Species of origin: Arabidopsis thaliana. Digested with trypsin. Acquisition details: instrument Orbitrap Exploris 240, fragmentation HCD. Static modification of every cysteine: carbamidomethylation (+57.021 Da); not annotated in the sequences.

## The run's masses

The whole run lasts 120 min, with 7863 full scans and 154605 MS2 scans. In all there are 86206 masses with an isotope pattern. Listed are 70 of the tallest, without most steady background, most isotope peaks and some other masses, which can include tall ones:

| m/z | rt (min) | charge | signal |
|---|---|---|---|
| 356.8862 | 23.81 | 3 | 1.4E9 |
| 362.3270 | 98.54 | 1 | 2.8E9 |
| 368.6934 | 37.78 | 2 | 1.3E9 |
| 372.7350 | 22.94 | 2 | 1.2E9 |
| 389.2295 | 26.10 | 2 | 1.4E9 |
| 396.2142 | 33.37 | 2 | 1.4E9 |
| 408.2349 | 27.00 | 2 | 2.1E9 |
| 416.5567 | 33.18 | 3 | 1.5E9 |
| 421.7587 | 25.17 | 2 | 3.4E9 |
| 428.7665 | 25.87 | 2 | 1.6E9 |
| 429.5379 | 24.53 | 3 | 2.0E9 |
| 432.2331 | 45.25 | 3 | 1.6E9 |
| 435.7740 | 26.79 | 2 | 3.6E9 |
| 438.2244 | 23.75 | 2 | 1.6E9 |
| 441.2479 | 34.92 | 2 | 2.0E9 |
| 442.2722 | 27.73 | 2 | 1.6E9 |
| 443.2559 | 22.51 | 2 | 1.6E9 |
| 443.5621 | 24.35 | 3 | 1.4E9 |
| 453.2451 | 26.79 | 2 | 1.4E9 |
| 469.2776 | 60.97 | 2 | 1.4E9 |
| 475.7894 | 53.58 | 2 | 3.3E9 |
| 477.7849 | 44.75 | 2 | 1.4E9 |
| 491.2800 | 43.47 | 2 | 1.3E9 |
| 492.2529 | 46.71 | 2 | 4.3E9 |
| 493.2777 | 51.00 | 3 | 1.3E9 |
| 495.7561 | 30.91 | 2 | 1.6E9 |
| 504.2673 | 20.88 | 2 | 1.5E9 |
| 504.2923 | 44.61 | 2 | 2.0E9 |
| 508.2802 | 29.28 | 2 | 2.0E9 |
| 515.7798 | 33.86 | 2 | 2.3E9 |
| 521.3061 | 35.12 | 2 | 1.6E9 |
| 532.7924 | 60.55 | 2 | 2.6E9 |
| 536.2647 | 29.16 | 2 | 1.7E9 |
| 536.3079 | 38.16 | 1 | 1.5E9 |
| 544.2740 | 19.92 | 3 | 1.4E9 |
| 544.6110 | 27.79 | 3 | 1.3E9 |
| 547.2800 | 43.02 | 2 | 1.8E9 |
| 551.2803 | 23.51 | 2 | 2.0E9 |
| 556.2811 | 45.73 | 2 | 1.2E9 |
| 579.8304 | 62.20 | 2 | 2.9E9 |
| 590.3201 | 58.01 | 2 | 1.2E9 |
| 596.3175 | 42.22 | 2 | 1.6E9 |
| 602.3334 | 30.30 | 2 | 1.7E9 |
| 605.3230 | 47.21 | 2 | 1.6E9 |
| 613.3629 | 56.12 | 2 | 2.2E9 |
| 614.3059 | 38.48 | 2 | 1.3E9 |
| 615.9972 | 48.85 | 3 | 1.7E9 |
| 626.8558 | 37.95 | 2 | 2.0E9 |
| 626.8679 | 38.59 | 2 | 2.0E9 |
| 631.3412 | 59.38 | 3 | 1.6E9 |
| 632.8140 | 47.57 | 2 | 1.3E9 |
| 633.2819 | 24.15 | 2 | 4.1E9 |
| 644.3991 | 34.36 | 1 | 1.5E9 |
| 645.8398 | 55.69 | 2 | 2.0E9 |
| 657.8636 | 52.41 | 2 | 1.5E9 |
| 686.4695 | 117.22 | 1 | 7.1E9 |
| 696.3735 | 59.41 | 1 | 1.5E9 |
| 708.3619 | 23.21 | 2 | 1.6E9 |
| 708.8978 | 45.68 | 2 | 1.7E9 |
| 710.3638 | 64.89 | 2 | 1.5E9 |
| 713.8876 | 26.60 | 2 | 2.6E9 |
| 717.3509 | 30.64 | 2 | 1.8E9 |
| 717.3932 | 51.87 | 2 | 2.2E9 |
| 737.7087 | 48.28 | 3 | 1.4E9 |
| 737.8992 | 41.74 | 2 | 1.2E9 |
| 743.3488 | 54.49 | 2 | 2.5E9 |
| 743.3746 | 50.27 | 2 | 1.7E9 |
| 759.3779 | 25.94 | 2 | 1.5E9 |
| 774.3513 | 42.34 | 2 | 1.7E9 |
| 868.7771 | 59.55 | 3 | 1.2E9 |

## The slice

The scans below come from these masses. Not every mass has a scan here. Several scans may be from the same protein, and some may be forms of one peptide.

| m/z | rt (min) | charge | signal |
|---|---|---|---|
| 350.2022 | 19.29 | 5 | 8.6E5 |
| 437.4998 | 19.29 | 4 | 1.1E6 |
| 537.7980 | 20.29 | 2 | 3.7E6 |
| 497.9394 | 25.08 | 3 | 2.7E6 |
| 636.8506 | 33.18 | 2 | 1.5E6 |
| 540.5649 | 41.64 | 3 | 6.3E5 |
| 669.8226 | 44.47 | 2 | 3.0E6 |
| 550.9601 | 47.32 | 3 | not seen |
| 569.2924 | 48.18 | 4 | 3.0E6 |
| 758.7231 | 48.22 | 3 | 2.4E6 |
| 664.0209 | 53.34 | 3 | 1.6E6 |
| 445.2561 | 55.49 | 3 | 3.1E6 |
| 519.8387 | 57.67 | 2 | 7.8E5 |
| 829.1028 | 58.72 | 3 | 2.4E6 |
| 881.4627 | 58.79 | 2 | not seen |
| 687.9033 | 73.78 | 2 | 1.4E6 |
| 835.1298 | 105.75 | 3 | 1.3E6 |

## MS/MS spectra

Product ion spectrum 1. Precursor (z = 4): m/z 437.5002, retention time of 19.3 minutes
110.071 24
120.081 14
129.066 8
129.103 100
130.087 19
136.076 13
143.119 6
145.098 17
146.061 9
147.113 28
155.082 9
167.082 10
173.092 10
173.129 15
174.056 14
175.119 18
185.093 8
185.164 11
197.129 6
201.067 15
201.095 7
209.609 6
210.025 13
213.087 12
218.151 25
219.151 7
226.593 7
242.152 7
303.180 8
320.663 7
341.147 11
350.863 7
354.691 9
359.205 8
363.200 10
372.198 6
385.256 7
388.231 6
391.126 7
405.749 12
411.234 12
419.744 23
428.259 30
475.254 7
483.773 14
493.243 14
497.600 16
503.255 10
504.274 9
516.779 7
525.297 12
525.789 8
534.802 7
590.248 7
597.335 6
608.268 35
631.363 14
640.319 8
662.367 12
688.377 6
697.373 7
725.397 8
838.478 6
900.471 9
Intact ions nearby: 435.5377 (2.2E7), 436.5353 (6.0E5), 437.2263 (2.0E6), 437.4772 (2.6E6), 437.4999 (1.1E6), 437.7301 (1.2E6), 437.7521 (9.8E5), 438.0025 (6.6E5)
Peak assignments:
m/z 110.071: imm(H)
m/z 120.081: imm(F)
m/z 129.103: b2^2+
m/z 175.119: y1
m/z 320.663: y5^2+
m/z 388.231: y3
m/z 497.600: y13^3+
m/z 503.255: y4
m/z 640.319: y5
m/z 697.373: y12^2+
m/z 900.471: y7
Likeliest peptide: KKPGVTHVFLHDVNR [99%]
From: Arabinogalactan O-methyltransferase 1 (AGM1, Q9C7F9)

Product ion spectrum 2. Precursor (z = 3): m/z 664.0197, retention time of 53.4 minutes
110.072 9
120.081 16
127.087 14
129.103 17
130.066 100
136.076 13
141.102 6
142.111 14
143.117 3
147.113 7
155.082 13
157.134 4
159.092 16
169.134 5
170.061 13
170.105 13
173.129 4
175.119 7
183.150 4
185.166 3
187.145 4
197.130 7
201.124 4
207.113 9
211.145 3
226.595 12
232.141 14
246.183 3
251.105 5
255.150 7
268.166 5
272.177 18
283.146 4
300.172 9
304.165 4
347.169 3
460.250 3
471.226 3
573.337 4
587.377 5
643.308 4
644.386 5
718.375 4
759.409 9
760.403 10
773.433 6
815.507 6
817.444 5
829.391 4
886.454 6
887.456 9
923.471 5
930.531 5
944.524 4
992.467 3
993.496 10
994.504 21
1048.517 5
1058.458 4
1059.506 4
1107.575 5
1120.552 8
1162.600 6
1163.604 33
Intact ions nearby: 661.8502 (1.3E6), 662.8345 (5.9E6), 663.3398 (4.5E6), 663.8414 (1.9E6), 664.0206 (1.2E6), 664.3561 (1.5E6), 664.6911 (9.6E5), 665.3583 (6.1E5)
Peak assignments:
m/z 120.081: imm(F)
m/z 129.103: y1-H2O
m/z 147.113: y1
m/z 173.129: y3^2+
m/z 207.113: a2
m/z 246.183: y2
m/z 460.250: b4
m/z 573.337: b5
m/z 587.377: y5
m/z 644.386: b6
m/z 773.433: b7
m/z 944.524: y8
Likeliest peptide: SFKPLAEASDEDLIEVVK [90%]
From: Chlorophyll(ide) b reductase NOL, chloroplastic (NOL, Q8LEU3)

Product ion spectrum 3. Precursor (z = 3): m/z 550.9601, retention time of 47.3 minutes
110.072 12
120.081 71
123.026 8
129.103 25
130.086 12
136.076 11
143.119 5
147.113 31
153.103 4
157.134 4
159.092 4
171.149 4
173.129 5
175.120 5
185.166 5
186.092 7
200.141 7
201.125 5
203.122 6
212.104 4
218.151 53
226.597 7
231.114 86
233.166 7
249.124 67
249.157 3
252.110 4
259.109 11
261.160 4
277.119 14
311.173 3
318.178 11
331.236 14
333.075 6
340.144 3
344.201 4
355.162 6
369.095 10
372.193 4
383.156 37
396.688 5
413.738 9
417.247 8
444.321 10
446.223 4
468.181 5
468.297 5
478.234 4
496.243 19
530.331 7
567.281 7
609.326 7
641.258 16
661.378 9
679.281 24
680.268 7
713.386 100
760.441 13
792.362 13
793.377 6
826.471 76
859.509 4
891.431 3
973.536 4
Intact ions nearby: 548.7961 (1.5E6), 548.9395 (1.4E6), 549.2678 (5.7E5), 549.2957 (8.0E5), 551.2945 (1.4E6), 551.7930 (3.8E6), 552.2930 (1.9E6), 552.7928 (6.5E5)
Peak assignments:
m/z 110.072: imm(H)
m/z 129.103: y1-H2O
m/z 130.086: y1-NH3
m/z 147.113: y1
m/z 252.110: b2
m/z 261.160: y2
m/z 318.178: y3
m/z 340.144: b6^2+
m/z 396.688: b7^2+
m/z 417.247: y4
m/z 446.223: b8^2+
m/z 468.181: b4
m/z 530.331: y5
m/z 661.378: y6
m/z 679.281: b6
m/z 760.441: y7
m/z 792.362: b7
m/z 859.509: y8
m/z 891.431: b8
Likeliest peptide: NHTDPNIVVMLVGNK [99%]
From: Ras-related protein RABA1c (RABA1C, Q9FK68) (or a close relative)

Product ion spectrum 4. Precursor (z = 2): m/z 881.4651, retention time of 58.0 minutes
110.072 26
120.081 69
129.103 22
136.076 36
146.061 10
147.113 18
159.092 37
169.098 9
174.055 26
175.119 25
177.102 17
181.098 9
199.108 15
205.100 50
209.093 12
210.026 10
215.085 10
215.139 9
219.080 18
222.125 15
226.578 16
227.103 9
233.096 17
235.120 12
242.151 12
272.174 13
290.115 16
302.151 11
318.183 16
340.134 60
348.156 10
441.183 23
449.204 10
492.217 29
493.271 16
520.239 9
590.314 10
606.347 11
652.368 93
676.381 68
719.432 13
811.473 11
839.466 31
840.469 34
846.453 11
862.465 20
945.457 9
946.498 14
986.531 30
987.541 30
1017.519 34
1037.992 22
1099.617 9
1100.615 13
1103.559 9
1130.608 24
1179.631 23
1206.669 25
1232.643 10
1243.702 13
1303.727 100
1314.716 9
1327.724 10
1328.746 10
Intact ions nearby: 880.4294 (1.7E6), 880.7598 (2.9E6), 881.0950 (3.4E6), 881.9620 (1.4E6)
Peak assignments:
m/z 129.103: y1-H2O
m/z 136.076: imm(Y)
m/z 147.113: y1
m/z 199.108: a2
m/z 209.093: b2-H2O
m/z 227.103: b2
m/z 340.134: b3-H2O
m/z 441.183: b4-H2O
m/z 606.347: y6
m/z 652.368: y12^2+
m/z 719.432: y7
m/z 1206.669: y11
m/z 1303.727: y12
Likeliest peptide: EPMTPPYNILITGSTK [90%]
From: Chlorophyll(ide) b reductase NOL, chloroplastic (NOL, Q8LEU3)

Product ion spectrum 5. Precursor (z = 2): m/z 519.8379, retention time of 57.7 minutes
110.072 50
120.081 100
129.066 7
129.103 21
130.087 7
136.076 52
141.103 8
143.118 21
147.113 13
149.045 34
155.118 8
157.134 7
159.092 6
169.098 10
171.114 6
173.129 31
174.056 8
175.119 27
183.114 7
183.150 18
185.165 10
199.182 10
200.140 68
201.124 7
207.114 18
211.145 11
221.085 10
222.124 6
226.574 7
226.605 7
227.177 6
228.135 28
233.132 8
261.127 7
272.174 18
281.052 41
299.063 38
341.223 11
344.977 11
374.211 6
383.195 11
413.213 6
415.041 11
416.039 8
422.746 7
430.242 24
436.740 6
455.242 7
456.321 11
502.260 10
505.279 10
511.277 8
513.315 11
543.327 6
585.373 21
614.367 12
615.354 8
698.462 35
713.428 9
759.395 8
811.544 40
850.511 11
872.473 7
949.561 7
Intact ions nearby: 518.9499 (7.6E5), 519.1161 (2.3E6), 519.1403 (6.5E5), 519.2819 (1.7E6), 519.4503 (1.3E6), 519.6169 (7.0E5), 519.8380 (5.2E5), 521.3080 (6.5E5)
Peak assignments:
m/z 175.119: y1
m/z 200.140: a2
m/z 228.135: b2
m/z 341.223: b3
m/z 585.373: y5
m/z 698.462: y6
m/z 811.544: y7
Likeliest peptide: NIILSLPIR [95%]
From: Ripening-related protein-like (AN1_LOCUS26249, A0A654GCJ1)

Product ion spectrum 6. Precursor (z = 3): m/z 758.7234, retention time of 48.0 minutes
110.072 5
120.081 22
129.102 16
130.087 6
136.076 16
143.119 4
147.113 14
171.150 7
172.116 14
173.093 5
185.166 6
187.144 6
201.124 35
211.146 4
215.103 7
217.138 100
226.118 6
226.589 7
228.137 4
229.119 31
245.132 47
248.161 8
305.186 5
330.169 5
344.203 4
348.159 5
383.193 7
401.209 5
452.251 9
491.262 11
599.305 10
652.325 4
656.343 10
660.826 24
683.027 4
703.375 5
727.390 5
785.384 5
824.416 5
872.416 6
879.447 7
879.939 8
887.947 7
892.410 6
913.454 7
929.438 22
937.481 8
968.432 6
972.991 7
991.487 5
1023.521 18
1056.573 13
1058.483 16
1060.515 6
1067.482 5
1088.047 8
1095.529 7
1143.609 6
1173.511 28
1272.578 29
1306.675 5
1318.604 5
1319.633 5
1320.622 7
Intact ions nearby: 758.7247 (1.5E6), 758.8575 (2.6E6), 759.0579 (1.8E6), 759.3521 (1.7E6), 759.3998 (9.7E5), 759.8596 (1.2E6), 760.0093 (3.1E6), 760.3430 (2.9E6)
Peak assignments:
m/z 110.072: imm(H)
m/z 120.081: imm(F)
m/z 129.102: y1-H2O
m/z 130.087: y1-NH3
m/z 147.113: y1
m/z 201.124: a2
m/z 229.119: b2
m/z 248.161: y2
m/z 305.186: y3
m/z 330.169: b3
m/z 383.193: b4-H2O
m/z 401.209: b4
m/z 491.262: y4
m/z 599.305: b11-NH3^2+
m/z 727.390: y6
m/z 887.947: y15^2+
m/z 913.454: y8
m/z 937.481: y16^2+
m/z 972.991: y17^2+
m/z 1023.521: y18^2+
m/z 1060.515: y9
m/z 1088.047: y19^2+
m/z 1318.604: y11
Likeliest peptide: VETAVQSLKEEFGEHVWGTK [99%]
From: Chlorophyll(ide) b reductase NOL, chloroplastic (NOL, Q8LEU3)
Likely co-fragmented peptide: MIVDEGSEGFGFTK [z=2] - b2 245.132, b3 344.203, y4 452.251, y6 656.343, y7 785.384, y8 872.416, y9 929.438, y10 1058.483, y11 1173.511, y12 1272.578

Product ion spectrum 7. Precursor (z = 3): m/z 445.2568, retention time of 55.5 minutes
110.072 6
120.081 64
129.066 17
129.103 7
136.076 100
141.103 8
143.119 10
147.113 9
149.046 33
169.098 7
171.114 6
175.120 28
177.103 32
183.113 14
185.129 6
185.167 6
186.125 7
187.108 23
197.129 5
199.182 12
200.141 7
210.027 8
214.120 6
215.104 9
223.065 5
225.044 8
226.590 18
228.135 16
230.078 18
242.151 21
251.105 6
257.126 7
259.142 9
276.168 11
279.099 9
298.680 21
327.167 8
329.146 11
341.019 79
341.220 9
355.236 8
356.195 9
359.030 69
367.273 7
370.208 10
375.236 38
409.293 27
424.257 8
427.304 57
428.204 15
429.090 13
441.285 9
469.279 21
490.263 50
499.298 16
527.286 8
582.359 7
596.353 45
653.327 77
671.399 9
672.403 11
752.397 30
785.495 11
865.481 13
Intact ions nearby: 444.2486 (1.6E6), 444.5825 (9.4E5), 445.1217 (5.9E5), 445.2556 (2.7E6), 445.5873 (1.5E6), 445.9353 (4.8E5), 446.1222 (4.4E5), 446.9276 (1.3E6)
Peak assignments:
m/z 129.066: b2
m/z 136.076: imm(Y)
m/z 175.120: y1
m/z 200.141: a3
m/z 228.135: b3
m/z 242.151: int(GAL)
m/z 259.142: y2-NH3
m/z 276.168: y2
m/z 327.167: y5^2+
m/z 341.220: int(VGAL)
m/z 355.236: int(GALL)
m/z 356.195: b5
m/z 375.236: y3
m/z 441.285: a6
m/z 469.279: b6
m/z 490.263: y4
m/z 582.359: b7
m/z 653.327: y5
m/z 752.397: y6
m/z 865.481: y7
Likeliest peptide: GAVGALLVYDVTR [70%]; else GAVGALLVYDISR [30%]
From: Ras-related protein RABA1c (RABA1C, Q9FK68) (or a close relative), if the peptide is right

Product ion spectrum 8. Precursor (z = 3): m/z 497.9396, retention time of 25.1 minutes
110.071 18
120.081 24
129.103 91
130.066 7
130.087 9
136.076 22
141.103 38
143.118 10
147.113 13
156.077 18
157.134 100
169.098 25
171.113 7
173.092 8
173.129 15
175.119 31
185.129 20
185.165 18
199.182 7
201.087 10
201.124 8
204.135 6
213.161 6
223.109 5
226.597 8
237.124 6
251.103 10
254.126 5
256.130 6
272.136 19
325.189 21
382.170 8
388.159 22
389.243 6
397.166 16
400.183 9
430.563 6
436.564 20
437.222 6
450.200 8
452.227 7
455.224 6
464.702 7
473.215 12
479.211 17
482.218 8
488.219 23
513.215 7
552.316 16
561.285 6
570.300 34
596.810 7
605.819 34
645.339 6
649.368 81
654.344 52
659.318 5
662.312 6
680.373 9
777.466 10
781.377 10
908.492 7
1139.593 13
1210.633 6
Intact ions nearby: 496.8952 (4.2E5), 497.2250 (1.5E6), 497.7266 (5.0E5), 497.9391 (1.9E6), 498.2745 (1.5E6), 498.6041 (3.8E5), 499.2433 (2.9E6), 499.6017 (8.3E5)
Peak assignments:
m/z 136.076: imm(Y)
m/z 141.103: int(PA-CO)
m/z 157.134: a2
m/z 169.098: int(PA)
m/z 175.119: y1
m/z 185.129: b2
m/z 256.130: int(PAS)
m/z 325.189: y5^2+
m/z 400.183: int(PASGS)
m/z 436.564: y12^3+
m/z 552.316: y4
m/z 570.300: y10^2+
m/z 596.810: y11-H2O^2+
m/z 605.819: y11^2+
m/z 645.339: y12-H2O^2+
m/z 649.368: y5
m/z 654.344: y12^2+
m/z 777.466: y6
m/z 1139.593: y10
m/z 1210.633: y11
Likeliest peptide: AIPASGSMKPTYIR [99%]
From: Chlorophyll(ide) b reductase NOL, chloroplastic (NOL, Q8LEU3)

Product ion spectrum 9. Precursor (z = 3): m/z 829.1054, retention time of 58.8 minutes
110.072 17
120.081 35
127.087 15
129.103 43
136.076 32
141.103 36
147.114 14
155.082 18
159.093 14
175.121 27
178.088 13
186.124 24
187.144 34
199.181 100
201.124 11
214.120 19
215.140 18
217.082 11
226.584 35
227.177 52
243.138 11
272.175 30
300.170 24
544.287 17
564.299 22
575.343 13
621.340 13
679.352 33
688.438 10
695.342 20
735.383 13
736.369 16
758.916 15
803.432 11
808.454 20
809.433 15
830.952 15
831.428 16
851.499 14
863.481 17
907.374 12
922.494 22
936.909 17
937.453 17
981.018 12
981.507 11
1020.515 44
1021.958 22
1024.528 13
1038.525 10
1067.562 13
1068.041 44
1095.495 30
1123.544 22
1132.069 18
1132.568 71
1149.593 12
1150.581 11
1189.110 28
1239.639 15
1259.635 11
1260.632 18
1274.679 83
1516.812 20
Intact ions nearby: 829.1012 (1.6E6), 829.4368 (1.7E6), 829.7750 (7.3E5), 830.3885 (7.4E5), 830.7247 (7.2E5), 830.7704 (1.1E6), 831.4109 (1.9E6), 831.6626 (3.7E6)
Peak assignments:
m/z 110.072: imm(H)
m/z 129.103: y1-H2O
m/z 147.114: y1
m/z 186.124: a2
m/z 214.120: b2
m/z 564.299: y6
m/z 695.342: y7
m/z 863.481: b8
m/z 1024.528: b20-H2O^2+
Likeliest peptide: NVVVHNLSPGMVTTDLLMSGATTK [60%]; else anything else [40%]
From: Chlorophyll(ide) b reductase NOL, chloroplastic (NOL, Q8LEU3), if the peptide is right

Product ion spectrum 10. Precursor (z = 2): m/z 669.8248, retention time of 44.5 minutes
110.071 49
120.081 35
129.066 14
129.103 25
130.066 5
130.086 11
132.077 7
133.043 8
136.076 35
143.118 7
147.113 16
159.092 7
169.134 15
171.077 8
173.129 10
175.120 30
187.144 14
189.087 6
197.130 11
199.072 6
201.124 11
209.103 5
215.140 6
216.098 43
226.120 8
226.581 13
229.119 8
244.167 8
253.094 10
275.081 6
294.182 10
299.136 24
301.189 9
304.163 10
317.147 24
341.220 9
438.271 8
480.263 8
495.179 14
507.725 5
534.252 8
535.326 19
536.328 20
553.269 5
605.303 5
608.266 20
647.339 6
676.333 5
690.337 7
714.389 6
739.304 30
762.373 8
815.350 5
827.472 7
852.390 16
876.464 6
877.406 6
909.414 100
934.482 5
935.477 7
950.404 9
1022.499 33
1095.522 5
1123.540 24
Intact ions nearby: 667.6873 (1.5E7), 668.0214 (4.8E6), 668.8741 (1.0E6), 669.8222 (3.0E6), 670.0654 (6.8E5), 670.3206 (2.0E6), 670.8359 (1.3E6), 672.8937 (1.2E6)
Peak assignments:
m/z 133.043: imm(C(cam))
m/z 175.120: y1
m/z 187.144: int(TL-CO)
m/z 197.130: int(TL-H2O)
m/z 199.072: b2-NH3
m/z 215.140: int(TL)
m/z 216.098: b2
m/z 299.136: b3-H2O
m/z 317.147: b3
m/z 495.179: y3
m/z 553.269: y9-H2O^2+
m/z 608.266: y4
m/z 739.304: y5
m/z 852.390: y6
m/z 909.414: y7
m/z 1022.499: y8
m/z 1123.540: y9
Likeliest peptide: TNTLGLMLCCR [99%]
From: Chlorophyll(ide) b reductase NOL, chloroplastic (NOL, Q8LEU3)

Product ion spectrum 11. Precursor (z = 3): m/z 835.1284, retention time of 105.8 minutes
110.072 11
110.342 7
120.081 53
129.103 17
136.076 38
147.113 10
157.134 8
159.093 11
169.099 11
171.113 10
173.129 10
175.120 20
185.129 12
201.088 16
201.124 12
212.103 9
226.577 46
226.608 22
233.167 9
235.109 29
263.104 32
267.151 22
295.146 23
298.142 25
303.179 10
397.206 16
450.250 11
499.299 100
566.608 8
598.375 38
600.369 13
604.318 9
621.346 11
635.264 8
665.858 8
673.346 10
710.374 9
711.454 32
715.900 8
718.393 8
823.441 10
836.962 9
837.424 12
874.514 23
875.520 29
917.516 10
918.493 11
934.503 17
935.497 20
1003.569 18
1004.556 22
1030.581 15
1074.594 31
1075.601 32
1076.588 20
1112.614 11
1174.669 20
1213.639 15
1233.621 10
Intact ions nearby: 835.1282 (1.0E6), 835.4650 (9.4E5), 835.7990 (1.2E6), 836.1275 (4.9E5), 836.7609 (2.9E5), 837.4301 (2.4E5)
Peak assignments:
m/z 120.081: imm(F)
m/z 136.076: imm(Y)
m/z 157.134: int(LA-CO)
m/z 169.099: int(PA)
m/z 171.113: int(VA)
m/z 175.120: y1
m/z 185.129: int(LA)
m/z 201.088: int(AE)
m/z 212.103: int(PN)
m/z 267.151: a2
m/z 295.146: b2
m/z 298.142: int(AEP)
m/z 499.299: y4
m/z 598.375: y5
m/z 604.318: b5-NH3
m/z 621.346: b5
m/z 711.454: y6
m/z 874.514: y7
m/z 934.503: b8
m/z 1003.569: y8
m/z 1074.594: y9
m/z 1075.601: y9 iso1
m/z 1213.639: b11-H2O
Likeliest peptide: FFINVLAEPAEVVAEYLVPNIR [90%]
From: Chlorophyll(ide) b reductase NOL, chloroplastic (NOL, Q8LEU3)

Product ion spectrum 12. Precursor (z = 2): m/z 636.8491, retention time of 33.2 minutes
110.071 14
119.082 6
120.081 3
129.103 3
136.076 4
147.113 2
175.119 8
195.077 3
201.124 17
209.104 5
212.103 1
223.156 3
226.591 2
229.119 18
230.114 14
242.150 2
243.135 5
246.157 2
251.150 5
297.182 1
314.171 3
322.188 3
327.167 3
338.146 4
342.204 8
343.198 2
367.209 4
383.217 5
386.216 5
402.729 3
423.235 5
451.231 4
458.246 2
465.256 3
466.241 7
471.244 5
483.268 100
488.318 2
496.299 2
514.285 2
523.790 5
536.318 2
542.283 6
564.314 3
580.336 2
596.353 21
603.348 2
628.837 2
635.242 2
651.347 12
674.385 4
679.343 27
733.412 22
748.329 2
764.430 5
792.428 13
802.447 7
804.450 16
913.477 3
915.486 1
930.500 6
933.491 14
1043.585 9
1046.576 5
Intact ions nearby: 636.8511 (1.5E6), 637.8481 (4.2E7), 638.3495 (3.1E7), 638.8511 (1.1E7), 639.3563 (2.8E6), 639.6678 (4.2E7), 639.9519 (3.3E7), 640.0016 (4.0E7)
Peak assignments:
m/z 175.119: y1
m/z 212.103: b2-H2O
m/z 230.114: b2
m/z 343.198: b3
m/z 488.318: y4
m/z 603.348: y5
m/z 674.385: y6
m/z 802.447: y7
m/z 913.477: y8-NH3
m/z 930.500: y8
m/z 1043.585: y9
Likeliest peptide: TQLQQADSLLR [90%]
From: Arabinogalactan O-methyltransferase 1 (AGM1, Q9C7F9)
Likely co-fragmented peptide: DLLEAHIPPGGR [z=2] - b2 229.119, b3 342.204, y4 386.216, b4 471.244, y5 483.268, b5 542.283, y6 596.353, b6 679.343, y7 733.412, b7 792.428, y8 804.450, y9 933.491, y10 1046.576

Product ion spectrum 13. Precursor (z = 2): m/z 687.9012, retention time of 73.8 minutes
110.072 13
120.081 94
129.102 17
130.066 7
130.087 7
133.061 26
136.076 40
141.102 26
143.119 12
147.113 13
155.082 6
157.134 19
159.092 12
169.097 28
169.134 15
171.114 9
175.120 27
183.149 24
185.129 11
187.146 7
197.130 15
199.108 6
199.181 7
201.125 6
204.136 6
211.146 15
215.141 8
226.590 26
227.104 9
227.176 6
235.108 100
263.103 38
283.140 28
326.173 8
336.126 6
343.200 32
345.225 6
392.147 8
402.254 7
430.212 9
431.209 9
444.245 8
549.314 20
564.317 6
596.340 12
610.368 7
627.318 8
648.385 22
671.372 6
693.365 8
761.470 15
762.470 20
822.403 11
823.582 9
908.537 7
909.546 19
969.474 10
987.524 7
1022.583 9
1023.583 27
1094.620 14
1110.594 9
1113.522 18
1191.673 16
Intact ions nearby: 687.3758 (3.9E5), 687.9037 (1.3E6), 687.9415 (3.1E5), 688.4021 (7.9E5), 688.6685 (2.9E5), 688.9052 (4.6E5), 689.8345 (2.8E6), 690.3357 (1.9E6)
Peak assignments:
m/z 120.081: imm(F)
m/z 157.134: a2
m/z 175.120: y1
m/z 185.129: b2
m/z 283.140: int(PAN)
m/z 345.225: y3
m/z 430.212: int(PANF)
m/z 549.314: y5
m/z 648.385: y6
m/z 761.470: y7
m/z 908.537: y8
m/z 1022.583: y9
Likeliest peptide: LAPANFLVFGLGR [99%]
From: Arabinogalactan O-methyltransferase 1 (AGM1, Q9C7F9)
Likely co-fragmented peptide: DFGSFEEFLER [z=2] - b2 263.103, y4 564.317, y6 822.403, y7 969.474, y9 1113.522

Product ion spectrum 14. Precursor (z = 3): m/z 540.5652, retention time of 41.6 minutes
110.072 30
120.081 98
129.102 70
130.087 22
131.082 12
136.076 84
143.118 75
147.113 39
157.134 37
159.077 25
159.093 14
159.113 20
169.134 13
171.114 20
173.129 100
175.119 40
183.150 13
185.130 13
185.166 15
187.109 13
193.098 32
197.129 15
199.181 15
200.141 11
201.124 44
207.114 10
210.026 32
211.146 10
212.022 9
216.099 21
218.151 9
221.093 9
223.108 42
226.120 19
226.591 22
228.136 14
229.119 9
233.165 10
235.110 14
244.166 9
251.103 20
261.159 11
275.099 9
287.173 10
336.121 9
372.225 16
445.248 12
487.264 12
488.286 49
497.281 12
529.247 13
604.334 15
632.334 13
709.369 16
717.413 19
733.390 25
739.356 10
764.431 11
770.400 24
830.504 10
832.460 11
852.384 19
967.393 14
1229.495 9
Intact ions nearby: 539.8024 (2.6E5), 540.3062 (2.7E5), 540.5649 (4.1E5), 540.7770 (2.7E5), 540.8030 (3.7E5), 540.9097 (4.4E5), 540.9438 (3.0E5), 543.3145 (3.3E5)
Peak assignments:
m/z 110.072: imm(H)
m/z 120.081: imm(F)
m/z 136.076: imm(Y)
m/z 143.118: a2
m/z 171.114: b2
m/z 175.119: y1
m/z 200.141: a3
m/z 228.136: b3
m/z 336.121: int(GYD)
m/z 967.393: y7
m/z 1229.495: y9
Likeliest peptide: AVGYDFDYDDFHR [35%]; else anything else [65%]
From: Ripening-related protein-like (AN1_LOCUS26249, A0A654GCJ1), if the peptide is right

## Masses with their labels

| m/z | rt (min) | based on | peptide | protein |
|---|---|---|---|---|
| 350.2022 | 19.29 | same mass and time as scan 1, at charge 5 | KKPGVTHVFLHDVNR | AGM1 |
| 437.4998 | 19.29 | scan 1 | KKPGVTHVFLHDVNR | AGM1 |
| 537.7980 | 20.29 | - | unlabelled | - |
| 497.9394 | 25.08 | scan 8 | AIPASGSMKPTYIR | NOL |
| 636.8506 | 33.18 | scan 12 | TQLQQADSLLR | AGM1 |
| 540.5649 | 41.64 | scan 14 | AVGYDFDYDDFHR (only a guess) | Ripening-related protein-like (A0A654GCJ1), if the peptide is right |
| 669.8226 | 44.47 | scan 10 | TNTLGLMLCCR | NOL |
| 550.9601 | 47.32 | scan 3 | NHTDPNIVVMLVGNK | RABA1C (or a close relative) |
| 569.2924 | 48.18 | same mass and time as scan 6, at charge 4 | VETAVQSLKEEFGEHVWGTK | NOL |
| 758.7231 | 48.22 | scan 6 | VETAVQSLKEEFGEHVWGTK | NOL |
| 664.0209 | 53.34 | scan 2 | SFKPLAEASDEDLIEVVK | NOL |
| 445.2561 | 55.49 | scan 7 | GAVGALLVYDVTR (uncertain) | RABA1C (or a close relative), if the peptide is right |
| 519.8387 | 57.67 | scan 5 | NIILSLPIR | Ripening-related protein-like (A0A654GCJ1) |
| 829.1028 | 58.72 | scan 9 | NVVVHNLSPGMVTTDLLMSGATTK (uncertain) | NOL, if the peptide is right |
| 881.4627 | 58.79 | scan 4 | EPMTPPYNILITGSTK | NOL |
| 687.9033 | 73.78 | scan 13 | LAPANFLVFGLGR | AGM1 |
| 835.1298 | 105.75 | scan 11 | FFINVLAEPAEVVAEYLVPNIR | NOL |

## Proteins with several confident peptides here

- Scans 1, 12 and 13: 3 peptides of Arabinogalactan O-methyltransferase 1 (AGM1, Q9C7F9). These scans cover residues 95-107, 150-160 and 230-244 of its 289 residues.
- Scans 2, 4, 6, 8, 10 and 11: 6 peptides of Chlorophyll(ide) b reductase NOL, chloroplastic (NOL, Q8LEU3). These scans cover residues 74-89, 116-135, 171-199 and 285-320 of its 348 residues. Scan 9 may belong here too.